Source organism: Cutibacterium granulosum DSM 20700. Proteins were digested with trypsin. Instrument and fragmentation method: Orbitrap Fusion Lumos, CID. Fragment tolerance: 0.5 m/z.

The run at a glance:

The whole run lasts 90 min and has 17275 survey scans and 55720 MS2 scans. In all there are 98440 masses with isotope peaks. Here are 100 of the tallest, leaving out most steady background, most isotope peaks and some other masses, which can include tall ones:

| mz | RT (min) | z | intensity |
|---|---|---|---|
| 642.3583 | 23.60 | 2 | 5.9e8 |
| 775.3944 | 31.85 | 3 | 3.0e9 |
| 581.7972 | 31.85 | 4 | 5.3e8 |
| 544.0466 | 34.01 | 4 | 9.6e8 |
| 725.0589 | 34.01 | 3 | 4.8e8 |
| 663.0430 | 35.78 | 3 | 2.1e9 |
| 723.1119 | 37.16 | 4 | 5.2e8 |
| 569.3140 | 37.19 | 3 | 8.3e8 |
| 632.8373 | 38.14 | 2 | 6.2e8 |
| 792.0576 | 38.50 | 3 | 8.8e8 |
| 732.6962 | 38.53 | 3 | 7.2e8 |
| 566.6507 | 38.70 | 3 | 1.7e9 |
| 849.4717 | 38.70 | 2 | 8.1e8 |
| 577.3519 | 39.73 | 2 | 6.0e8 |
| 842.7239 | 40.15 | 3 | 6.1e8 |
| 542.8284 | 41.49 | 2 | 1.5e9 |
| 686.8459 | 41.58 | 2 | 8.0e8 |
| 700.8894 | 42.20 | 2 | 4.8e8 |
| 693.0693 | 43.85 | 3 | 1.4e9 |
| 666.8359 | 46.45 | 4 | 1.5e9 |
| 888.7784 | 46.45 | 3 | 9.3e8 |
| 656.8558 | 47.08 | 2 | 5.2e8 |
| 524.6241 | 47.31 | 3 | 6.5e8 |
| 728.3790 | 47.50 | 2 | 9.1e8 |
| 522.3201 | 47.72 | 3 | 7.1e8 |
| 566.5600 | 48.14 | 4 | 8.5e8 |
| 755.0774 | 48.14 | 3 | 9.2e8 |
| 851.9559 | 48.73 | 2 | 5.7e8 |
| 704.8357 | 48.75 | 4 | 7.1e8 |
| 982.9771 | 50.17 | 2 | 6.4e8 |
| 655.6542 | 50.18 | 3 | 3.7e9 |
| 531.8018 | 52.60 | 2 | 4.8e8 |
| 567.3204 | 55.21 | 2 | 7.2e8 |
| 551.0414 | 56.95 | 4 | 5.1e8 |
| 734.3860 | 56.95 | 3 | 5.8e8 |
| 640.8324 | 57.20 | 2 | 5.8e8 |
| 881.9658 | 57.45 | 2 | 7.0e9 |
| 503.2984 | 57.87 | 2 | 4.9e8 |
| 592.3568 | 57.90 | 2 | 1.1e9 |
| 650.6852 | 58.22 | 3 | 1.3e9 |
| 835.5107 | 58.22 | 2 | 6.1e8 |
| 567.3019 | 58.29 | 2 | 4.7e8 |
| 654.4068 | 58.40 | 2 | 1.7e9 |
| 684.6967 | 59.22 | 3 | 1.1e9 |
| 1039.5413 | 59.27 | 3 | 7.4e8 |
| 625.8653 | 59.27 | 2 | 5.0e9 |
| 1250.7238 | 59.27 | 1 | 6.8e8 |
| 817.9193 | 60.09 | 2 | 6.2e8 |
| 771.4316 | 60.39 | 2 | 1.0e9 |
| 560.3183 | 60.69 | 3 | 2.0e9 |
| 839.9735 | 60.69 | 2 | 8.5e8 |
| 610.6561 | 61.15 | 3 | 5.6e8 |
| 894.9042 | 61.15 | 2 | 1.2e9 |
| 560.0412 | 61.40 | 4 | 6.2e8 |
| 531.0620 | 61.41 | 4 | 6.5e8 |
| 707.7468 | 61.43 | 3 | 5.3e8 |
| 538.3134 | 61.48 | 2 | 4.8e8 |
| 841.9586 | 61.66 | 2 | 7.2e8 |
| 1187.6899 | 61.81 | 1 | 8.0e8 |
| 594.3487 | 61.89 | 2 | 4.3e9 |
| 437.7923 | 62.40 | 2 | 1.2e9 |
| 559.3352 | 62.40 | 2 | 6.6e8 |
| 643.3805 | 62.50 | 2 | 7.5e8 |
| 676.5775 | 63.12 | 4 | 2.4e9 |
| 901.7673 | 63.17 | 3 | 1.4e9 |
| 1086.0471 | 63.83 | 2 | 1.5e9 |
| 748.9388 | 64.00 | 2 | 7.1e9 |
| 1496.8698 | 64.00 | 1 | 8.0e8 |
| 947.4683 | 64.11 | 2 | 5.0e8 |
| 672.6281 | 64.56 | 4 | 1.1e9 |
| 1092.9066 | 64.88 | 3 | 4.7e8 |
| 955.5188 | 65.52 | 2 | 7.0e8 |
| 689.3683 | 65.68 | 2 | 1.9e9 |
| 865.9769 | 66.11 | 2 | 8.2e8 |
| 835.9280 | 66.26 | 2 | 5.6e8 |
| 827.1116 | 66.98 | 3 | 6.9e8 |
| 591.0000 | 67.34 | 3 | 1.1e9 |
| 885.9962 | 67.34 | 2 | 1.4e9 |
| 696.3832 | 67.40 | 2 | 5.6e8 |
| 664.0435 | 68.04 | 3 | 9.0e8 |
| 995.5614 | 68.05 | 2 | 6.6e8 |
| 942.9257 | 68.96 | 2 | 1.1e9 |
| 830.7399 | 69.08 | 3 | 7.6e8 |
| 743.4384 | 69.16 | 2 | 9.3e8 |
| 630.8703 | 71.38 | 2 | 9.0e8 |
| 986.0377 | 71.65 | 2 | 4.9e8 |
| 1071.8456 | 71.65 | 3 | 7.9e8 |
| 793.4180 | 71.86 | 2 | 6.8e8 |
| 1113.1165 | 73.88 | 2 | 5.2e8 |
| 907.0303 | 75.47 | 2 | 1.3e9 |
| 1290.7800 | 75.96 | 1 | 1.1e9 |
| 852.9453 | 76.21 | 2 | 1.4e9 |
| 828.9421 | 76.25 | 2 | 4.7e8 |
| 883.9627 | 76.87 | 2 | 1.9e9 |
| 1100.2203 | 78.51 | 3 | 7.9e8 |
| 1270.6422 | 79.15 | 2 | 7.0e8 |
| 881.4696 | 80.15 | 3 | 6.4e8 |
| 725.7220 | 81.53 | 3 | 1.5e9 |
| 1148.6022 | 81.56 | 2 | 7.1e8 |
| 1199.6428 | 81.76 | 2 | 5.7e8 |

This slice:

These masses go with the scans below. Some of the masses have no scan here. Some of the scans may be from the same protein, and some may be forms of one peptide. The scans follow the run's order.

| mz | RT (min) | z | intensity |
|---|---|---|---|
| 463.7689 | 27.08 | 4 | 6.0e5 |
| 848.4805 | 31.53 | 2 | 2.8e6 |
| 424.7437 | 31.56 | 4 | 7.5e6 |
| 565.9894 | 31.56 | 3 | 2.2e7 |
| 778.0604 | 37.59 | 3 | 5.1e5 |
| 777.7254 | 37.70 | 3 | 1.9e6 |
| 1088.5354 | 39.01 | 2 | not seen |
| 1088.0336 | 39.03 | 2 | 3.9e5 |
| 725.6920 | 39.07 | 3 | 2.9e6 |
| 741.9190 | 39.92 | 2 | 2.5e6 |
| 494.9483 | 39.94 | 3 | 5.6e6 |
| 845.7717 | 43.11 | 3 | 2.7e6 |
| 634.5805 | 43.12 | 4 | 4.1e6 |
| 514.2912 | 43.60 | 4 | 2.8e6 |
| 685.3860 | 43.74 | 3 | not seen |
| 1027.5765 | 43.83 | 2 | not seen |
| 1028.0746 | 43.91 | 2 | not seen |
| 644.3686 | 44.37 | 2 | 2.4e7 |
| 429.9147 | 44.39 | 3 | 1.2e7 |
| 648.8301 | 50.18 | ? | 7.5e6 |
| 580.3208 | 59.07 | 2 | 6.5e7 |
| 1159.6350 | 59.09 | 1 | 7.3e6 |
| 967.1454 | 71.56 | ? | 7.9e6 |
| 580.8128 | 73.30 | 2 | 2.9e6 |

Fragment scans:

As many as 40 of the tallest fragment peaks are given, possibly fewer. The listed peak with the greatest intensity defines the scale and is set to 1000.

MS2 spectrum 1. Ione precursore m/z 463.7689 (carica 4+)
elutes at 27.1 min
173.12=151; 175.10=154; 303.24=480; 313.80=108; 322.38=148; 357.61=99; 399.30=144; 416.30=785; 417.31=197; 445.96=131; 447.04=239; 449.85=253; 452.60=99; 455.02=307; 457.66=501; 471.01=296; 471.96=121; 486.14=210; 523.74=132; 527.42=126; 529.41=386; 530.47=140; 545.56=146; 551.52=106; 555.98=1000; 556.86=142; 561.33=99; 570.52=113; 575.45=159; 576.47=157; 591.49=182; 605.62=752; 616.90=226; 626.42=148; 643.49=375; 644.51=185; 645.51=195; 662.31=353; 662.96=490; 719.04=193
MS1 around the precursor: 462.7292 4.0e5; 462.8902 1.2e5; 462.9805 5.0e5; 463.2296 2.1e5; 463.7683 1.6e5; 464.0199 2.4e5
Proposed peptide: GREQSRPELGVNLLKR
Confidence: confident
Could also be: none found
Protein: Translation initiation factor IF-3 (infC, A0A9X5LSJ3)
What each peak is:
173.12=151 unassigned; 175.10=154 y1; 303.24=480 y2; 313.80=108 unassigned; 322.38=148 y5++; 357.61=99 unassigned; 399.30=144 y3-NH3; 416.30=785 y3; 417.31=197 y3 M+1; 445.96=131 unassigned; 447.04=239 unassigned; 449.85=253 unassigned; 452.60=99 unassigned; 455.02=307 unassigned; 457.66=501 unassigned; 471.01=296 b8++; 471.96=121 unassigned; 486.14=210 unassigned; 523.74=132 unassigned; 527.42=126 b9++; 529.41=386 y4; 530.47=140 y4 M+1; 545.56=146 unassigned; 551.52=106 unassigned; 555.98=1000 b10++; 556.86=142 unassigned; 561.33=99 unassigned; 570.52=113 unassigned; 575.45=159 unassigned; 576.47=157 unassigned; 591.49=182 unassigned; 605.62=752 b11++; 616.90=226 unassigned; 626.42=148 y5-NH3; 643.49=375 y5; 644.51=185 y5 M+1; 645.51=195 unassigned; 662.31=353 b12++; 662.96=490 unassigned; 719.04=193 b13++

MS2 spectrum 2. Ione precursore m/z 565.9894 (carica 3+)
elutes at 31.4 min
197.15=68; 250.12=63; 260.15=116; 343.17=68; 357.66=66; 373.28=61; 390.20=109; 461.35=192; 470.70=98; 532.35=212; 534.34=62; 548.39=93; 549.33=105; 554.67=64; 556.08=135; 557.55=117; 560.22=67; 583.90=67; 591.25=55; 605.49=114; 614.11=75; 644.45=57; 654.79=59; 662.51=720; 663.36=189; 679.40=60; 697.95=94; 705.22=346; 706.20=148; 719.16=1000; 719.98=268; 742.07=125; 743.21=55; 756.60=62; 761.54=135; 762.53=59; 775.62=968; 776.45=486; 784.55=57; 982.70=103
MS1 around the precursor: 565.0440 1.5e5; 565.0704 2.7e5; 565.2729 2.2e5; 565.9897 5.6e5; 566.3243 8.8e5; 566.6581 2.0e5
Relative to scan 1, this peptide measures about 156.10 Da lighter. The peaks in common include scan 1's b8++, b10++, b11++, b12++ and b13++. Shifted by that mass: that scan's y3 to 260.15 (y2 here), y4 to 373.28 (y3 here).
Proposed peptide: GREQSRPELGVNLLK
Confidence: confident
Could also be: none found
Protein: Translation initiation factor IF-3 (infC, A0A9X5LSJ3)
What each peak is:
197.15=68 b2-NH3; 250.12=63 unassigned; 260.15=116 y2; 343.17=68 b3; 357.66=66 b6++; 373.28=61 y3; 390.20=109 unassigned; 461.35=192 unassigned; 470.70=98 b8++; 532.35=212 unassigned; 534.34=62 unassigned; 548.39=93 unassigned; 549.33=105 unassigned; 554.67=64 unassigned; 556.08=135 b10++; 557.55=117 unassigned; 560.22=67 prec-H2O+++; 583.90=67 unassigned; 591.25=55 unassigned; 605.49=114 b11++; 614.11=75 unassigned; 644.45=57 unassigned; 654.79=59 unassigned; 662.51=720 b12++; 663.36=189 unassigned; 679.40=60 unassigned; 697.95=94 unassigned; 705.22=346 unassigned; 706.20=148 unassigned; 719.16=1000 b13++; 719.98=268 unassigned; 742.07=125 y13++; 743.21=55 unassigned; 756.60=62 y7; 761.54=135 unassigned; 762.53=59 unassigned; 775.62=968 b14++; 776.45=486 unassigned; 784.55=57 unassigned; 982.70=103 y9

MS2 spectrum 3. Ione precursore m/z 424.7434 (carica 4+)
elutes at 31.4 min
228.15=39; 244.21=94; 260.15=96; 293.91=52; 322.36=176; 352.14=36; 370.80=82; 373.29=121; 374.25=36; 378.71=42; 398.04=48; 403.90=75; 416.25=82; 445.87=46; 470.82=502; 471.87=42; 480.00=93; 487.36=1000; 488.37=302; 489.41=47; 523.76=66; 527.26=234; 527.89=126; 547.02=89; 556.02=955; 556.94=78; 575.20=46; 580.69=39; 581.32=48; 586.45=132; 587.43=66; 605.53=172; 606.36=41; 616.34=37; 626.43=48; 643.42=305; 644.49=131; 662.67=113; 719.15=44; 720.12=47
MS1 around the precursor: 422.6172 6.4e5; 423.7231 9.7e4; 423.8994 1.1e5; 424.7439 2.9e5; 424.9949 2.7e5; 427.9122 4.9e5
The same neutral mass as scan 2, at another charge and at about the same time. Recurring here: scan 2's b8++, b10++, b11++, b12++, y2 and y3.
Proposed peptide: GREQSRPELGVNLLK
Confidence: confident
Could also be: none found
Protein: Translation initiation factor IF-3 (infC, A0A9X5LSJ3)
What each peak is:
228.15=39 unassigned; 244.21=94 y4++; 260.15=96 y2; 293.91=52 unassigned; 322.36=176 y6++; 352.14=36 unassigned; 370.80=82 unassigned; 373.29=121 y3; 374.25=36 y3 M+1; 378.71=42 y7++; 398.04=48 unassigned; 403.90=75 unassigned; 416.25=82 unassigned; 445.87=46 unassigned; 470.82=502 b8++; 471.87=42 unassigned; 480.00=93 b13+++; 487.36=1000 y4; 488.37=302 y4 M+1; 489.41=47 unassigned; 523.76=66 unassigned; 527.26=234 b9++; 527.89=126 unassigned; 547.02=89 b10-H2O++ or y14+++; 556.02=955 b10++; 556.94=78 unassigned; 575.20=46 unassigned; 580.69=39 unassigned; 581.32=48 unassigned; 586.45=132 y5; 587.43=66 y5 M+1; 605.53=172 b11++; 606.36=41 unassigned; 616.34=37 unassigned; 626.43=48 y6-NH3; 643.42=305 y6; 644.49=131 y6 M+1; 662.67=113 b12++; 719.15=44 unassigned; 720.12=47 unassigned

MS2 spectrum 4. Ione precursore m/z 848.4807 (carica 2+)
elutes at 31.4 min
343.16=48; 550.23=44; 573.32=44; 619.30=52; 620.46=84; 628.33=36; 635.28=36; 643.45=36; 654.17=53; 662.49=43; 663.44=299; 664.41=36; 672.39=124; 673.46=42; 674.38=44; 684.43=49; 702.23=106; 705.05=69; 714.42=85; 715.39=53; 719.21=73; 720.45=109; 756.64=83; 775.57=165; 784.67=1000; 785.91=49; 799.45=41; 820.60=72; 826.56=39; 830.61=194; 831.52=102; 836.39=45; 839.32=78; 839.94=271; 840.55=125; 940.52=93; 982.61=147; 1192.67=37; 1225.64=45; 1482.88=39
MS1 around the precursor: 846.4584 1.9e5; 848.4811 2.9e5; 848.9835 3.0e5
Same neutral mass as scan 2, at another charge and at about the same time. The peaks in common include that scan's b3, b12++, b14++, y7 and y9.
Proposed peptide: GREQSRPELGVNLLK
Confidence: confident
Could also be: none found
Protein: Translation initiation factor IF-3 (infC, A0A9X5LSJ3)
What each peak is:
343.16=48 b3; 550.23=44 unassigned; 573.32=44 unassigned; 619.30=52 unassigned; 620.46=84 unassigned; 628.33=36 unassigned; 635.28=36 unassigned; 643.45=36 y6; 654.17=53 unassigned; 662.49=43 b12++; 663.44=299 unassigned; 664.41=36 unassigned; 672.39=124 unassigned; 673.46=42 unassigned; 674.38=44 unassigned; 684.43=49 unassigned; 702.23=106 unassigned; 705.05=69 unassigned; 714.42=85 b6; 715.39=53 unassigned; 719.21=73 unassigned; 720.45=109 unassigned; 756.64=83 y7; 775.57=165 b14++; 784.67=1000 unassigned; 785.91=49 unassigned; 799.45=41 unassigned; 820.60=72 unassigned; 826.56=39 unassigned; 830.61=194 unassigned; 831.52=102 unassigned; 836.39=45 unassigned; 839.32=78 unassigned; 839.94=271 unassigned; 840.55=125 unassigned; 940.52=93 b8; 982.61=147 y9; 1192.67=37 b11-NH3; 1225.64=45 y11; 1482.88=39 y13

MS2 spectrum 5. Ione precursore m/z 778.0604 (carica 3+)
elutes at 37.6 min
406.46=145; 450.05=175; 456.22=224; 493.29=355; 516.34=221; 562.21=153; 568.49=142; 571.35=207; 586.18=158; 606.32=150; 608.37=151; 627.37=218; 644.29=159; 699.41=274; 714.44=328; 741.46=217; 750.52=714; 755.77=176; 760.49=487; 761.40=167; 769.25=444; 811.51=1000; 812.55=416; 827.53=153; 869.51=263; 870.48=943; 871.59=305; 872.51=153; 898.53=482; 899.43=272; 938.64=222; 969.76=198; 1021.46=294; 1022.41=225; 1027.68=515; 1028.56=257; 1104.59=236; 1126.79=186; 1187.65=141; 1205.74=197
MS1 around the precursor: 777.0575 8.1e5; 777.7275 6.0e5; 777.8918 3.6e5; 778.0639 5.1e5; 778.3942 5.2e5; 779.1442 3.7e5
Proposed peptide: RLADDVAEYATVESPPKQEGR via the M+1 peak
Confidence: confident
Could also be: none found
Protein: Translation initiation factor IF-3 (infC, A0A9X5LSJ3)
What each peak is:
406.46=145 y7++; 450.05=175 y8++; 456.22=224 b4; 493.29=355 unassigned; 516.34=221 unassigned; 562.21=153 unassigned; 568.49=142 unassigned; 571.35=207 b5; 586.18=158 unassigned; 606.32=150 unassigned; 608.37=151 unassigned; 627.37=218 unassigned; 644.29=159 unassigned; 699.41=274 unassigned; 714.44=328 y6; 741.46=217 b7; 750.52=714 unassigned; 755.77=176 unassigned; 760.49=487 unassigned; 761.40=167 unassigned; 769.25=444 unassigned; 811.51=1000 y7; 812.55=416 y7 M+1; 827.53=153 unassigned; 869.51=263 unassigned; 870.48=943 b8; 871.59=305 b8 M+1; 872.51=153 unassigned; 898.53=482 y8; 899.43=272 y8 M+1; 938.64=222 y17++; 969.76=198 unassigned; 1021.46=294 unassigned; 1022.41=225 unassigned; 1027.68=515 y9; 1028.56=257 y9 M+1; 1104.59=236 b10; 1126.79=186 y10; 1187.65=141 b11-H2O; 1205.74=197 b11

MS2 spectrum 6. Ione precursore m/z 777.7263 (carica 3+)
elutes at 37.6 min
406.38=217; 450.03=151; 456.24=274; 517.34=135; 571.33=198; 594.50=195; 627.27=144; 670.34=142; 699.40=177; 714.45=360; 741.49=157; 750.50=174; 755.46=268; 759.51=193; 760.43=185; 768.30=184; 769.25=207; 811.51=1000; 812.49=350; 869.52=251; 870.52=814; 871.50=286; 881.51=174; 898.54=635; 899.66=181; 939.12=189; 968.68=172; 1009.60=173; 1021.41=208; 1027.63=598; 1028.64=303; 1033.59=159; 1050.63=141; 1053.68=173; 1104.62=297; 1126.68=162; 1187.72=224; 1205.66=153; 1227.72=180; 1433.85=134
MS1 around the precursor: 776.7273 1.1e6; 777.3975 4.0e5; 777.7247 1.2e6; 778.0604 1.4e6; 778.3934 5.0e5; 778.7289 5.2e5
Proposed peptide: RLADDVAEYATVESPPKQEGR
Confidence: confident
Could also be: none found
Protein: Translation initiation factor IF-3 (infC, A0A9X5LSJ3)
What each peak is:
406.38=217 y7++; 450.03=151 y8++; 456.24=274 b4; 517.34=135 b9++; 571.33=198 b5; 594.50=195 b11-H2O++; 627.27=144 unassigned; 670.34=142 b6; 699.40=177 unassigned; 714.45=360 y6; 741.49=157 b7; 750.50=174 unassigned; 755.46=268 unassigned; 759.51=193 unassigned; 760.43=185 unassigned; 768.30=184 unassigned; 769.25=207 unassigned; 811.51=1000 y7; 812.49=350 y7 M+1; 869.52=251 unassigned; 870.52=814 b8; 871.50=286 b8 M+1; 881.51=174 unassigned; 898.54=635 y8; 899.66=181 y8 M+1; 939.12=189 unassigned; 968.68=172 unassigned; 1009.60=173 y9-H2O; 1021.41=208 unassigned; 1027.63=598 y9; 1028.64=303 y9 M+1; 1033.59=159 b9; 1050.63=141 b19++; 1053.68=173 unassigned; 1104.62=297 b10; 1126.68=162 y10; 1187.72=224 unassigned; 1205.66=153 b11; 1227.72=180 y11; 1433.85=134 b13

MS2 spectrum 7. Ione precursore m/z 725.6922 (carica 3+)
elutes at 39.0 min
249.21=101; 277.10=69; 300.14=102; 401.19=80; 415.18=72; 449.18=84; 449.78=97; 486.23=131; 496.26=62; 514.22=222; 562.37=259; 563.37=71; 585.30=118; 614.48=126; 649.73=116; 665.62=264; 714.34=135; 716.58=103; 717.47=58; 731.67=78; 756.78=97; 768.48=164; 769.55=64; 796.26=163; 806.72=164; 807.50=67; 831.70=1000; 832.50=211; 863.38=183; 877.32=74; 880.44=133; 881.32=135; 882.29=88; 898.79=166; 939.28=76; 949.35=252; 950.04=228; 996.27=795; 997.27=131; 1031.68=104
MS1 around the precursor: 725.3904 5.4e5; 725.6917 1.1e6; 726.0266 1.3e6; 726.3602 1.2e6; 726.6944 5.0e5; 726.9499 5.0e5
Against scan 6, this peptide measures about 156.10 Da lighter. Shared peaks include that scan's y8++. Moved by the same mass: scan 6's b4 to 300.14 (b3 here), b5 to 415.18 (b4 here), b6 to 514.22 (b5 here), b7 to 585.30 (b6 here), b9 to 877.32 (b8 here).
Proposed peptide: LADDVAEYATVESPPKQEGR
Confidence: confident
Could also be: none found
Protein: Translation initiation factor IF-3 (infC, A0A9X5LSJ3)
What each peak is:
249.21=101 unassigned; 277.10=69 unassigned; 300.14=102 b3; 401.19=80 unassigned; 415.18=72 b4; 449.18=84 unassigned; 449.78=97 y8++; 486.23=131 a5; 496.26=62 b5-H2O; 514.22=222 b5; 562.37=259 unassigned; 563.37=71 unassigned; 585.30=118 b6; 614.48=126 y11++; 649.73=116 y12++; 665.62=264 unassigned; 714.34=135 y6 or b7; 716.58=103 unassigned; 717.47=58 unassigned; 731.67=78 unassigned; 756.78=97 unassigned; 768.48=164 unassigned; 769.55=64 unassigned; 796.26=163 y14++; 806.72=164 unassigned; 807.50=67 unassigned; 831.70=1000 y15++; 832.50=211 unassigned; 863.38=183 unassigned; 877.32=74 b8; 880.44=133 y8-H2O; 881.32=135 unassigned; 882.29=88 unassigned; 898.79=166 unassigned; 939.28=76 unassigned; 949.35=252 unassigned; 950.04=228 unassigned; 996.27=795 y18++; 997.27=131 unassigned; 1031.68=104 y19++

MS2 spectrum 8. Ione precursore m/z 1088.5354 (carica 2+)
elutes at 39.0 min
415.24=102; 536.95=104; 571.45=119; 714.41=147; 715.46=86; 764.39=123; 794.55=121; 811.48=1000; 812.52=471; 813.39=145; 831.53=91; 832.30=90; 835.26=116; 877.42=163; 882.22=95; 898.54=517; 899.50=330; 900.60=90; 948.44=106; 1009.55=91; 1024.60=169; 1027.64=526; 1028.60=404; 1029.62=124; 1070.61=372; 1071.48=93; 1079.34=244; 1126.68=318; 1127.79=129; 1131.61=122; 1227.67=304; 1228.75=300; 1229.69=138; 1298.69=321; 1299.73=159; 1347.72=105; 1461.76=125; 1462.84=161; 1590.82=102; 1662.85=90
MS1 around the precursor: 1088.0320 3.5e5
Proposed peptide: LADDVAEYATVESPPKQEGR via the M+1 peak
Confidence: confident
Could also be: none found
Protein: Translation initiation factor IF-3 (infC, A0A9X5LSJ3)
What each peak is:
415.24=102 b4; 536.95=104 unassigned; 571.45=119 unassigned; 714.41=147 b7 or y6; 715.46=86 unassigned; 764.39=123 unassigned; 794.55=121 y7-NH3; 811.48=1000 y7; 812.52=471 y7 M+1; 813.39=145 unassigned; 831.53=91 y15++; 832.30=90 unassigned; 835.26=116 unassigned; 877.42=163 b8; 882.22=95 unassigned; 898.54=517 y8; 899.50=330 y8 M+1; 900.60=90 unassigned; 948.44=106 b9; 1009.55=91 y9-H2O; 1024.60=169 unassigned; 1027.64=526 y9; 1028.60=404 y9 M+1; 1029.62=124 unassigned; 1070.61=372 unassigned; 1071.48=93 unassigned; 1079.34=244 prec-H2O++; 1126.68=318 y10; 1127.79=129 y10 M+1; 1131.61=122 unassigned; 1227.67=304 y11; 1228.75=300 unassigned; 1229.69=138 unassigned; 1298.69=321 y12; 1299.73=159 y12 M+1; 1347.72=105 unassigned; 1461.76=125 y13 or b14; 1462.84=161 unassigned; 1590.82=102 y14; 1662.85=90 unassigned

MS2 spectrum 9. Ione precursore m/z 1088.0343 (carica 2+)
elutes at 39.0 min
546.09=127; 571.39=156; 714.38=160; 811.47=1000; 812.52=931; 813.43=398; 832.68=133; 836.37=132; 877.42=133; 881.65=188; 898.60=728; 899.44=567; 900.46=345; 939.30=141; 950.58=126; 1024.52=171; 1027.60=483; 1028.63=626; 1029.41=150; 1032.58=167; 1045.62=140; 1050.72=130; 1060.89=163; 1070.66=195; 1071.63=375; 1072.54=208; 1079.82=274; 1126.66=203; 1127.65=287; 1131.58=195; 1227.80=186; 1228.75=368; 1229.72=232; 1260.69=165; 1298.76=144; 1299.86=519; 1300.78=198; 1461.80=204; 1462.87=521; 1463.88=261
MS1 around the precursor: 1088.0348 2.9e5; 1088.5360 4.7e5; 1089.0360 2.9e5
Relative to scan 6, this peptide measures about 156.10 Da lighter. Recurring here: that scan's y7, y8, y9, y10 and y11. Moved by the same mass: that scan's b9 to 877.42 (b8 here).
Proposed peptide: LADDVAEYATVESPPKQEGR
Confidence: fairly confident
Could also be: none found
Protein: Translation initiation factor IF-3 (infC, A0A9X5LSJ3)
What each peak is:
546.09=127 unassigned; 571.39=156 unassigned; 714.38=160 b7 or y6; 811.47=1000 y7; 812.52=931 unassigned; 813.43=398 unassigned; 832.68=133 unassigned; 836.37=132 unassigned; 877.42=133 b8; 881.65=188 unassigned; 898.60=728 y8; 899.44=567 unassigned; 900.46=345 unassigned; 939.30=141 unassigned; 950.58=126 unassigned; 1024.52=171 unassigned; 1027.60=483 y9; 1028.63=626 unassigned; 1029.41=150 unassigned; 1032.58=167 unassigned; 1045.62=140 unassigned; 1050.72=130 unassigned; 1060.89=163 unassigned; 1070.66=195 unassigned; 1071.63=375 unassigned; 1072.54=208 unassigned; 1079.82=274 unassigned; 1126.66=203 y10; 1127.65=287 unassigned; 1131.58=195 unassigned; 1227.80=186 y11; 1228.75=368 unassigned; 1229.72=232 unassigned; 1260.69=165 unassigned; 1298.76=144 y12; 1299.86=519 unassigned; 1300.78=198 unassigned; 1461.80=204 y13 or b14; 1462.87=521 unassigned; 1463.88=261 unassigned

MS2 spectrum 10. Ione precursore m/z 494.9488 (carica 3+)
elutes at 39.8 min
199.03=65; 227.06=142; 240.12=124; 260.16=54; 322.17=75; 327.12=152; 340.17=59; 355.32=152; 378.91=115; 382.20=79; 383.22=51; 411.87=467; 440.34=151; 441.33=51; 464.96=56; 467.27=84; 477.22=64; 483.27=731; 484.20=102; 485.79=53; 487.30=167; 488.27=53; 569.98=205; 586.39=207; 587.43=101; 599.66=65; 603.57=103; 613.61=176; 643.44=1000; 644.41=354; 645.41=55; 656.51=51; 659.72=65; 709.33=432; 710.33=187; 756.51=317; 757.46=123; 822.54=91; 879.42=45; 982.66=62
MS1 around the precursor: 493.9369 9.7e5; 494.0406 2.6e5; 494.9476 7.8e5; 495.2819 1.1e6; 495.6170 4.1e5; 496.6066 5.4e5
Relative to scan 3, the neutral mass is about 213.12 Da lighter. Recurring here: scan 3's y2, y4, y5, y6, y6++ and y7++.
Proposed peptide: EQSRPELGVNLLK
Confidence: confident
Could also be: none found
Protein: Translation initiation factor IF-3 (infC, A0A9X5LSJ3)
What each peak is:
199.03=65 unassigned; 227.06=142 unassigned; 240.12=124 b2-H2O; 260.16=54 y2; 322.17=75 y6++; 327.12=152 b3-H2O; 340.17=59 unassigned; 355.32=152 y3-H2O or b6-H2O++; 378.91=115 y7++; 382.20=79 unassigned; 383.22=51 unassigned; 411.87=467 b7-H2O++; 440.34=151 b8-H2O++; 441.33=51 unassigned; 464.96=56 unassigned; 467.27=84 unassigned; 477.22=64 unassigned; 483.27=731 unassigned; 484.20=102 unassigned; 485.79=53 unassigned; 487.30=167 y4; 488.27=53 y4 M+1; 569.98=205 y10++; 586.39=207 y5; 587.43=101 y5 M+1; 599.66=65 unassigned; 603.57=103 b11-H2O++; 613.61=176 y11++; 643.44=1000 y6; 644.41=354 y6 M+1; 645.41=55 unassigned; 656.51=51 unassigned; 659.72=65 unassigned; 709.33=432 b6-H2O; 710.33=187 b6-H2O M+1; 756.51=317 y7; 757.46=123 y7 M+1; 822.54=91 unassigned; 879.42=45 b8-H2O; 982.66=62 y9

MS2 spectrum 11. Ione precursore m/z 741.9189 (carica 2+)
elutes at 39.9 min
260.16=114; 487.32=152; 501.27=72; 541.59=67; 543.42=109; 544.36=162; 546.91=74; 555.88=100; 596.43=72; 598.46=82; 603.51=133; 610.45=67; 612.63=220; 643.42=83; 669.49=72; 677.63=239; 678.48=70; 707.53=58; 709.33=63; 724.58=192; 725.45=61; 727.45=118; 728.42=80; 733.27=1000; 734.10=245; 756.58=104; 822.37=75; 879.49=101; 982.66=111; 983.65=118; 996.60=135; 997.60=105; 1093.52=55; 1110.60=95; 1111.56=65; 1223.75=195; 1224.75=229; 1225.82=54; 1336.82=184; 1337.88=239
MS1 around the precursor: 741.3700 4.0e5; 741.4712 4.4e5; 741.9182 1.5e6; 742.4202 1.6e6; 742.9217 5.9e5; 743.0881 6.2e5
The same neutral mass as scan 10, at another charge and at about the same time. Recurring here: scan 10's y2, y4, y6, y7 and y9.
Proposed peptide: EQSRPELGVNLLK
Confidence: confident
Could also be: none found
Protein: Translation initiation factor IF-3 (infC, A0A9X5LSJ3)
What each peak is:
260.16=114 y2; 487.32=152 y4; 501.27=72 b4; 541.59=67 unassigned; 543.42=109 unassigned; 544.36=162 unassigned; 546.91=74 b10-H2O++; 555.88=100 b10++; 596.43=72 unassigned; 598.46=82 b5; 603.51=133 unassigned; 610.45=67 unassigned; 612.63=220 b11++; 643.42=83 y6; 669.49=72 unassigned; 677.63=239 y12++; 678.48=70 unassigned; 707.53=58 unassigned; 709.33=63 b6-H2O; 724.58=192 unassigned; 725.45=61 unassigned; 727.45=118 b6; 728.42=80 unassigned; 733.27=1000 prec-H2O++; 734.10=245 unassigned; 756.58=104 y7; 822.37=75 b7-H2O; 879.49=101 b8-H2O; 982.66=111 y9; 983.65=118 unassigned; 996.60=135 b9; 997.60=105 b9 M+1; 1093.52=55 b10-NH3; 1110.60=95 b10; 1111.56=65 b10 M+1; 1223.75=195 b11; 1224.75=229 unassigned; 1225.82=54 unassigned; 1336.82=184 b12; 1337.88=239 unassigned

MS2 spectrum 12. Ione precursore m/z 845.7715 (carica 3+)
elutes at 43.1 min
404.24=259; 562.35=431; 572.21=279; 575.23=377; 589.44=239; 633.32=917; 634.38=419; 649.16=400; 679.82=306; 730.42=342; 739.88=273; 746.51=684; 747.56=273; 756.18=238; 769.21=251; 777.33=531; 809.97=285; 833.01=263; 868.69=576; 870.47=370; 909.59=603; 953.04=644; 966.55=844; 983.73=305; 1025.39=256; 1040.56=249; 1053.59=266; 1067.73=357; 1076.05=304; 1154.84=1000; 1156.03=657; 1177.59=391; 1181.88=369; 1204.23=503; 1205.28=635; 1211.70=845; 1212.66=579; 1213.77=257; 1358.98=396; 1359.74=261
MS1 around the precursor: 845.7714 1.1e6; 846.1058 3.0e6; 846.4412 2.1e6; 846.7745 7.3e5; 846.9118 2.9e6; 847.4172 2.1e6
Proposed peptide: KVTGGENIAIGHFGTSGYIASAATGR
Confidence: confident
Could also be: none found
Protein: Ascorbate-specific PTS system EIIC component (L860_07630, A0A9X5LT30)
What each peak is:
404.24=259 y4; 562.35=431 y6; 572.21=279 b6; 575.23=377 unassigned; 589.44=239 b12++; 633.32=917 y7; 634.38=419 y7 M+1; 649.16=400 unassigned; 679.82=306 y14++; 730.42=342 unassigned; 739.88=273 unassigned; 746.51=684 y8; 747.56=273 y8 M+1; 756.18=238 unassigned; 769.21=251 b24+++; 777.33=531 y16++; 809.97=285 unassigned; 833.01=263 unassigned; 868.69=576 unassigned; 870.47=370 b9; 909.59=603 y9; 953.04=644 unassigned; 966.55=844 y10; 983.73=305 b10; 1025.39=256 unassigned; 1040.56=249 b11; 1053.59=266 y11; 1067.73=357 unassigned; 1076.05=304 unassigned; 1154.84=1000 y24++ or y12; 1156.03=657 unassigned; 1177.59=391 b12; 1181.88=369 unassigned; 1204.23=503 y25++; 1205.28=635 unassigned; 1211.70=845 y13; 1212.66=579 y13 M+1; 1213.77=257 unassigned; 1358.98=396 y14; 1359.74=261 unassigned

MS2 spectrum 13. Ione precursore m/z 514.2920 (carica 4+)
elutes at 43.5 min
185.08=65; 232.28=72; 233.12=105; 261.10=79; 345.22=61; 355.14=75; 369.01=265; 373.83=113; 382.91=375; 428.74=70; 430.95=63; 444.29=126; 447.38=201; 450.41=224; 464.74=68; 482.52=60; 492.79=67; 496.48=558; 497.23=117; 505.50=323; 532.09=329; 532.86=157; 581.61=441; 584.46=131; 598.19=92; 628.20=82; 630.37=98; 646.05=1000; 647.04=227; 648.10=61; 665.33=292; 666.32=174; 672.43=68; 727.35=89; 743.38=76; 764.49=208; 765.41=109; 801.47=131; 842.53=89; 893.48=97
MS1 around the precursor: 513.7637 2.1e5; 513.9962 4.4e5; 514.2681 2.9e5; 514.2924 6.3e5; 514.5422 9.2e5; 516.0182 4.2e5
Proposed peptide: EHGLDLVEVAPQARPPVVK
Confidence: fairly confident
Could also be: none found
Protein: Translation initiation factor IF-3 (infC, A0A9X5LSJ3)
What each peak is:
185.08=65 unassigned; 232.28=72 unassigned; 233.12=105 unassigned; 261.10=79 unassigned; 345.22=61 y3; 355.14=75 y10+++; 369.01=265 unassigned; 373.83=113 unassigned; 382.91=375 b7++; 428.74=70 unassigned; 430.95=63 unassigned; 444.29=126 unassigned; 447.38=201 b8++; 450.41=224 unassigned; 464.74=68 unassigned; 482.52=60 unassigned; 492.79=67 unassigned; 496.48=558 y9++; 497.23=117 unassigned; 505.50=323 unassigned; 532.09=329 y10++; 532.86=157 unassigned; 581.61=441 y11++; 584.46=131 unassigned; 598.19=92 unassigned; 628.20=82 unassigned; 630.37=98 unassigned; 646.05=1000 y12++; 647.04=227 unassigned; 648.10=61 unassigned; 665.33=292 b6; 666.32=174 unassigned; 672.43=68 unassigned; 727.35=89 unassigned; 743.38=76 unassigned; 764.49=208 b7; 765.41=109 b7 M+1; 801.47=131 unassigned; 842.53=89 unassigned; 893.48=97 b8

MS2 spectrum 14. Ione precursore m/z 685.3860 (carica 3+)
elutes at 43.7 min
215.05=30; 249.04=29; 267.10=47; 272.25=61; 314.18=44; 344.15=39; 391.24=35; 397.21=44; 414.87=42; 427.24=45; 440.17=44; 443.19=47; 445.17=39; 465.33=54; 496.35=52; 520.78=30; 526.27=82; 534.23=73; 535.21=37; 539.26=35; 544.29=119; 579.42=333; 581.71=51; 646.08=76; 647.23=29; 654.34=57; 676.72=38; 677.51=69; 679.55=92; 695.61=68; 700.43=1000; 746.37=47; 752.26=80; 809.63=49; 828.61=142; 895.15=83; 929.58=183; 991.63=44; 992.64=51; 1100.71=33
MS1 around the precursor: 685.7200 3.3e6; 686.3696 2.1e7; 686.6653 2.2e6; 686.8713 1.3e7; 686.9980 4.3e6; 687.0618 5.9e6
Proposed peptide: EHGLDLVEVAPQARPPVVK
Confidence: confident
Could also be: none found
Protein: Translation initiation factor IF-3 (infC, A0A9X5LSJ3)
What each peak is:
215.05=30 unassigned; 249.04=29 unassigned; 267.10=47 b2; 272.25=61 unassigned; 314.18=44 unassigned; 344.15=39 unassigned; 391.24=35 unassigned; 397.21=44 unassigned; 414.87=42 unassigned; 427.24=45 unassigned; 440.17=44 unassigned; 443.19=47 unassigned; 445.17=39 unassigned; 465.33=54 unassigned; 496.35=52 unassigned; 520.78=30 unassigned; 526.27=82 unassigned; 534.23=73 unassigned; 535.21=37 unassigned; 539.26=35 unassigned; 544.29=119 unassigned; 579.42=333 unassigned; 581.71=51 y11++; 646.08=76 y12++; 647.23=29 unassigned; 654.34=57 unassigned; 676.72=38 unassigned; 677.51=69 y6-H2O; 679.55=92 prec-H2O+++; 695.61=68 unassigned; 700.43=1000 unassigned; 746.37=47 unassigned; 752.26=80 y14++; 809.63=49 y15++; 828.61=142 unassigned; 895.15=83 unassigned; 929.58=183 unassigned; 991.63=44 y9; 992.64=51 b9; 1100.71=33 unassigned

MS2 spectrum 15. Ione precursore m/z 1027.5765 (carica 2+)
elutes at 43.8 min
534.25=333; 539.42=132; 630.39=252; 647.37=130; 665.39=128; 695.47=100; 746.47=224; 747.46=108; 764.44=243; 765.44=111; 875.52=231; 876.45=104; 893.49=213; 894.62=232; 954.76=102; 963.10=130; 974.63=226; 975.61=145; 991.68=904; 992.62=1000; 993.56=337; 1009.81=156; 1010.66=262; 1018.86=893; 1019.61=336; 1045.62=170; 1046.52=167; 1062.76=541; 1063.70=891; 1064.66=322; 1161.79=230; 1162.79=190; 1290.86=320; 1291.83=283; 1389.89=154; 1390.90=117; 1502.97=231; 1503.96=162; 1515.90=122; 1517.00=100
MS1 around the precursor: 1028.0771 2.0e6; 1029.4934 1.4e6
Same neutral mass as scan 13, in a different charge state and at about the same time. Shared peaks include that scan's b6, b7 and b8.
Proposed peptide: EHGLDLVEVAPQARPPVVK
Confidence: confident
Could also be: none found
Protein: Translation initiation factor IF-3 (infC, A0A9X5LSJ3)
What each peak is:
534.25=333 b5-H2O; 539.42=132 y5; 630.39=252 unassigned; 647.37=130 b6-H2O; 665.39=128 b6; 695.47=100 y6 or y13++; 746.47=224 b7-H2O; 747.46=108 b7-H2O M+1; 764.44=243 b7; 765.44=111 b7 M+1; 875.52=231 b8-H2O; 876.45=104 b8-H2O M+1; 893.49=213 b8; 894.62=232 y8; 954.76=102 unassigned; 963.10=130 y18++; 974.63=226 y9-NH3 or b9-H2O; 975.61=145 unassigned; 991.68=904 y9; 992.62=1000 b9; 993.56=337 b9 M+1; 1009.81=156 unassigned; 1010.66=262 unassigned; 1018.86=893 prec-H2O++; 1019.61=336 unassigned; 1045.62=170 b10-H2O; 1046.52=167 unassigned; 1062.76=541 y10; 1063.70=891 b10; 1064.66=322 b10 M+1; 1161.79=230 y11; 1162.79=190 y11 M+1; 1290.86=320 y12; 1291.83=283 y12 M+1; 1389.89=154 y13; 1390.90=117 y13 M+1; 1502.97=231 y14; 1503.96=162 y14 M+1; 1515.90=122 b14; 1517.00=100 b14 M+1

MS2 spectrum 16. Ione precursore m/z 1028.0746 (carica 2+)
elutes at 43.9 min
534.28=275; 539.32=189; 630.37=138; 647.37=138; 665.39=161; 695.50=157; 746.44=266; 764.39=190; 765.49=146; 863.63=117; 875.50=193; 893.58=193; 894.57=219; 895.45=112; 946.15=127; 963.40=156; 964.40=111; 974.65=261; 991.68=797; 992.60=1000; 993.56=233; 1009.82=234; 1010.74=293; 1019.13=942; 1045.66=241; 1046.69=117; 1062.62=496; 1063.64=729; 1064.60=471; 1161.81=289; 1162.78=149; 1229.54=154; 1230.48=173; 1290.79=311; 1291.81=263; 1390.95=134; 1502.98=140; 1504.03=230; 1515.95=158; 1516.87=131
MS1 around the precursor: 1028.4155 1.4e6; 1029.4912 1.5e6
Proposed peptide: EHGLDLVEVAPQARPPVVK via the M+1 peak
Confidence: confident
Could also be: none found
Protein: Translation initiation factor IF-3 (infC, A0A9X5LSJ3)
What each peak is:
534.28=275 b5-H2O; 539.32=189 y5; 630.37=138 unassigned; 647.37=138 b6-H2O; 665.39=161 b6; 695.50=157 y6; 746.44=266 b7-H2O; 764.39=190 b7; 765.49=146 unassigned; 863.63=117 unassigned; 875.50=193 b8-H2O; 893.58=193 b8; 894.57=219 y8 or y17++; 895.45=112 unassigned; 946.15=127 unassigned; 963.40=156 y18++; 964.40=111 unassigned; 974.65=261 y9-NH3 or b9-H2O; 991.68=797 y9; 992.60=1000 b9; 993.56=233 b9 M+1; 1009.82=234 unassigned; 1010.74=293 unassigned; 1019.13=942 unassigned; 1045.66=241 y10-NH3 or b10-H2O; 1046.69=117 unassigned; 1062.62=496 y10; 1063.64=729 b10; 1064.60=471 b10 M+1; 1161.81=289 y11; 1162.78=149 y11 M+1; 1229.54=154 unassigned; 1230.48=173 unassigned; 1290.79=311 y12; 1291.81=263 y12 M+1; 1390.95=134 unassigned; 1502.98=140 y14; 1504.03=230 unassigned; 1515.95=158 b14; 1516.87=131 b14 M+1

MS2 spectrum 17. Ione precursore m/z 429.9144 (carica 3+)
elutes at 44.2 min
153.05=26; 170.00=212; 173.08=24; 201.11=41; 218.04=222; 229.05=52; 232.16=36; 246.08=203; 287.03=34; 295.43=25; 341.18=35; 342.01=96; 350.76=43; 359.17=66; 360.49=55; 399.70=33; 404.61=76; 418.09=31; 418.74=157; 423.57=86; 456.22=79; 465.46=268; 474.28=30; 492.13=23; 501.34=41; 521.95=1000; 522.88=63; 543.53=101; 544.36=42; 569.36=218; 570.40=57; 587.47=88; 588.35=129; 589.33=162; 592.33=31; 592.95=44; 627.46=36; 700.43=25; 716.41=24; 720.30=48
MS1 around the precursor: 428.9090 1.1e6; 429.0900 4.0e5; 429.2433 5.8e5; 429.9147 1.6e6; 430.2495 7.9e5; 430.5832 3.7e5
Proposed peptide: NMLMILAPTRK
Confidence: confident
Could also be: none found
Protein: Translation initiation factor IF-3 (infC, A0A9X5LSJ3)
What each peak is:
153.05=26 unassigned; 170.00=212 unassigned; 173.08=24 unassigned; 201.11=41 unassigned; 218.04=222 a2; 229.05=52 unassigned; 232.16=36 unassigned; 246.08=203 b2; 287.03=34 unassigned; 295.43=25 unassigned; 341.18=35 b3-H2O; 342.01=96 b3-NH3; 350.76=43 unassigned; 359.17=66 b3; 360.49=55 unassigned; 399.70=33 y7++; 404.61=76 unassigned; 418.09=31 unassigned; 418.74=157 unassigned; 423.57=86 unassigned; 456.22=79 unassigned; 465.46=268 y8++; 474.28=30 unassigned; 492.13=23 unassigned; 501.34=41 y4; 521.95=1000 y9++; 522.88=63 unassigned; 543.53=101 unassigned; 544.36=42 unassigned; 569.36=218 unassigned; 570.40=57 unassigned; 587.47=88 y10++; 588.35=129 unassigned; 589.33=162 unassigned; 592.33=31 unassigned; 592.95=44 unassigned; 627.46=36 unassigned; 700.43=25 unassigned; 716.41=24 b6; 720.30=48 unassigned

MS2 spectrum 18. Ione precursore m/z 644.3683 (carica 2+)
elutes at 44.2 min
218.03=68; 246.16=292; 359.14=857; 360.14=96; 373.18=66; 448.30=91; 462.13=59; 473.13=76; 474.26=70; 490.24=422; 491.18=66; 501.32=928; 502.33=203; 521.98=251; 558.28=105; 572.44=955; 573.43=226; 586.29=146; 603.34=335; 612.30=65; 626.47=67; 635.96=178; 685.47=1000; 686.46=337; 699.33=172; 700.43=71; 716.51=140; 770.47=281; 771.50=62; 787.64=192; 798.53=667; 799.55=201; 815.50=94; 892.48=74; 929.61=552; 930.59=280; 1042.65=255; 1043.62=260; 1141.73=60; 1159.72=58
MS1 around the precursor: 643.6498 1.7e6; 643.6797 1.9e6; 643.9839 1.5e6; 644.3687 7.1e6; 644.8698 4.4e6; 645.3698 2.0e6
The same neutral mass as scan 17, at another charge and at about the same time. The peaks in common include scan 17's b2, b3, b6, y4 and y9++.
Proposed peptide: NMLMILAPTRK
Confidence: confident
Could also be: none found
Protein: Translation initiation factor IF-3 (infC, A0A9X5LSJ3)
What each peak is:
218.03=68 a2; 246.16=292 b2; 359.14=857 b3; 360.14=96 b3 M+1; 373.18=66 unassigned; 448.30=91 unassigned; 462.13=59 a4; 473.13=76 b4-NH3; 474.26=70 unassigned; 490.24=422 b4; 491.18=66 b4 M+1; 501.32=928 y4; 502.33=203 y4 M+1; 521.98=251 y9++; 558.28=105 unassigned; 572.44=955 y5; 573.43=226 y5 M+1; 586.29=146 b5-NH3; 603.34=335 b5; 612.30=65 unassigned; 626.47=67 unassigned; 635.96=178 unassigned; 685.47=1000 y6; 686.46=337 y6 M+1; 699.33=172 b6-NH3; 700.43=71 b6-NH3 M+1; 716.51=140 b6; 770.47=281 b7-NH3; 771.50=62 b7-NH3 M+1; 787.64=192 b7; 798.53=667 y7; 799.55=201 y7 M+1; 815.50=94 unassigned; 892.48=74 unassigned; 929.61=552 y8; 930.59=280 y8 M+1; 1042.65=255 y9; 1043.62=260 unassigned; 1141.73=60 b10; 1159.72=58 unassigned

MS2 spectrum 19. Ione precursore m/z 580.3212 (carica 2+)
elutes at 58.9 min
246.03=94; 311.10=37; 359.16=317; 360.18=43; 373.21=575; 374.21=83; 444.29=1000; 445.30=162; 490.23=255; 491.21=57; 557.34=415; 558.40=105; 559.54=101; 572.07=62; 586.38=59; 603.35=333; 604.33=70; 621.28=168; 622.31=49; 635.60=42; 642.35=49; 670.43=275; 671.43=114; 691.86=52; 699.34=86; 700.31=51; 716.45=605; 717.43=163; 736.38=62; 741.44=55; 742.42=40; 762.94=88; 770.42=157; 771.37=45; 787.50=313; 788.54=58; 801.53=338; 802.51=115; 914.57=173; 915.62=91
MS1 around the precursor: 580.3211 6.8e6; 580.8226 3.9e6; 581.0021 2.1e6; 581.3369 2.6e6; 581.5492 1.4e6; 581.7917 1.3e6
Relative to scan 17, the neutral mass is about 128.09 Da lighter. Recurring here: that scan's b2, b3 and b6. Shifted by that mass: that scan's y4 to 373.21 (y3 here).
Proposed peptide: NMLMILAPTR
Confidence: confident
Could also be: none found
Protein: Translation initiation factor IF-3 (infC, A0A9X5LSJ3)
What each peak is:
246.03=94 b2; 311.10=37 unassigned; 359.16=317 b3; 360.18=43 b3 M+1; 373.21=575 y3; 374.21=83 y3 M+1; 444.29=1000 y4; 445.30=162 y4 M+1; 490.23=255 b4; 491.21=57 b4 M+1; 557.34=415 y5; 558.40=105 y5 M+1; 559.54=101 unassigned; 572.07=62 unassigned; 586.38=59 b5-NH3; 603.35=333 b5; 604.33=70 b5 M+1; 621.28=168 unassigned; 622.31=49 unassigned; 635.60=42 unassigned; 642.35=49 unassigned; 670.43=275 y6; 671.43=114 y6 M+1; 691.86=52 unassigned; 699.34=86 b6-NH3; 700.31=51 b6-NH3 M+1; 716.45=605 b6; 717.43=163 b6 M+1; 736.38=62 unassigned; 741.44=55 unassigned; 742.42=40 unassigned; 762.94=88 unassigned; 770.42=157 b7-NH3; 771.37=45 b7-NH3 M+1; 787.50=313 b7; 788.54=58 b7 M+1; 801.53=338 y7; 802.51=115 y7 M+1; 914.57=173 y8; 915.62=91 y8 M+1

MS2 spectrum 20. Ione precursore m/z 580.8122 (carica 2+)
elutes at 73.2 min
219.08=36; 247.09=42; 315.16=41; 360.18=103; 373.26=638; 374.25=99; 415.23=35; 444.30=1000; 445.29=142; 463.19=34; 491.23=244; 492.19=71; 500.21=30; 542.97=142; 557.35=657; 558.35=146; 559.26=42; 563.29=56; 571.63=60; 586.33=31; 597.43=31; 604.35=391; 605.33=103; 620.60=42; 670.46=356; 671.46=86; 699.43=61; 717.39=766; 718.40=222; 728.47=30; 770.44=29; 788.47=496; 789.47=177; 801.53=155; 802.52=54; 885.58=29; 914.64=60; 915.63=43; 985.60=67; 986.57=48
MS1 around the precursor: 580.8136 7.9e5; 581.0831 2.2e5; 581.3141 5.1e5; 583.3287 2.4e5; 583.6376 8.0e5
Against scan 19, this peptide measures about 0.98 Da heavier. Recurring here: that scan's y3, y4, y5, y6, y7 and y8.
Proposed peptide: N[+0.9840]MLMILAPTR
Confidence: confident
Could also be: none found
Protein: Translation initiation factor IF-3 (infC, A0A9X5LSJ3)
What each peak is:
219.08=36 a2; 247.09=42 b2; 315.16=41 unassigned; 360.18=103 b3; 373.26=638 y3; 374.25=99 y3 M+1; 415.23=35 unassigned; 444.30=1000 y4; 445.29=142 y4 M+1; 463.19=34 a4; 491.23=244 b4; 492.19=71 b4 M+1; 500.21=30 unassigned; 542.97=142 unassigned; 557.35=657 y5; 558.35=146 y5 M+1; 559.26=42 unassigned; 563.29=56 unassigned; 571.63=60 unassigned; 586.33=31 b5-H2O; 597.43=31 unassigned; 604.35=391 b5; 605.33=103 b5 M+1; 620.60=42 unassigned; 670.46=356 y6; 671.46=86 y6 M+1; 699.43=61 b6-H2O; 717.39=766 b6; 718.40=222 b6 M+1; 728.47=30 unassigned; 770.44=29 b7-H2O; 788.47=496 b7; 789.47=177 b7 M+1; 801.53=155 y7; 802.52=54 y7 M+1; 885.58=29 b8; 914.64=60 y8; 915.63=43 y8 M+1; 985.60=67 unassigned; 986.57=48 b9

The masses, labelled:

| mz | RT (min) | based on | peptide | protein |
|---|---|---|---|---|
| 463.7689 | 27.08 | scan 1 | GREQSRPELGVNLLKR | infC |
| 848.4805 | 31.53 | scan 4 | GREQSRPELGVNLLK | infC |
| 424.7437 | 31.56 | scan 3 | GREQSRPELGVNLLK | infC |
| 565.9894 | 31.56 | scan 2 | GREQSRPELGVNLLK | infC |
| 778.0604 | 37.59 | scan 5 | RLADDVAEYATVESPPKQEGR via the M+1 peak | infC |
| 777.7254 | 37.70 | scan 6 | RLADDVAEYATVESPPKQEGR | infC |
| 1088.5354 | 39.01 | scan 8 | LADDVAEYATVESPPKQEGR via the M+1 peak | infC |
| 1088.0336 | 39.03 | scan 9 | LADDVAEYATVESPPKQEGR | infC |
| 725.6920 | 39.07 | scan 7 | LADDVAEYATVESPPKQEGR | infC |
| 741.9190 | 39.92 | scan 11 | EQSRPELGVNLLK | infC |
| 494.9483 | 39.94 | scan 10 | EQSRPELGVNLLK | infC |
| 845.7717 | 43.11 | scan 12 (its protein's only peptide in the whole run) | KVTGGENIAIGHFGTSGYIASAATGR | Ascorbate-specific PTS system EIIC component (A0A9X5LT30) (rests on one peptide) |
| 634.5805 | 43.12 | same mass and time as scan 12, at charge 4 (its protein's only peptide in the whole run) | KVTGGENIAIGHFGTSGYIASAATGR | Ascorbate-specific PTS system EIIC component (A0A9X5LT30) (rests on one peptide) |
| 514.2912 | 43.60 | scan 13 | EHGLDLVEVAPQARPPVVK | infC |
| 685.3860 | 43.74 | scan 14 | EHGLDLVEVAPQARPPVVK | infC |
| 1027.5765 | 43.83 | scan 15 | EHGLDLVEVAPQARPPVVK | infC |
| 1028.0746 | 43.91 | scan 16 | EHGLDLVEVAPQARPPVVK via the M+1 peak | infC |
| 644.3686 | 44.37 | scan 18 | NMLMILAPTRK | infC |
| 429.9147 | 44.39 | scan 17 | NMLMILAPTRK | infC |
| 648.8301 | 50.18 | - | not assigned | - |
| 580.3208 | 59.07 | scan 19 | NMLMILAPTR | infC |
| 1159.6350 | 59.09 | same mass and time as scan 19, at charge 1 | NMLMILAPTR | infC |
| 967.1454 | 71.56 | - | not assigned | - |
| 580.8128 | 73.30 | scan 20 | N[+0.9840]MLMILAPTR | infC |

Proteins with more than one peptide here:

- Scans 1, 2, 3, 4, 5, 6, 7, 8, 9, 10, 11, 13, 14, 15, 16, 17, 18, 19 and 20: 8 peptides of Translation initiation factor IF-3 (infC, A0A9X5LSJ3). These scans cover residues 30-48 and 114-160 of its 217 residues.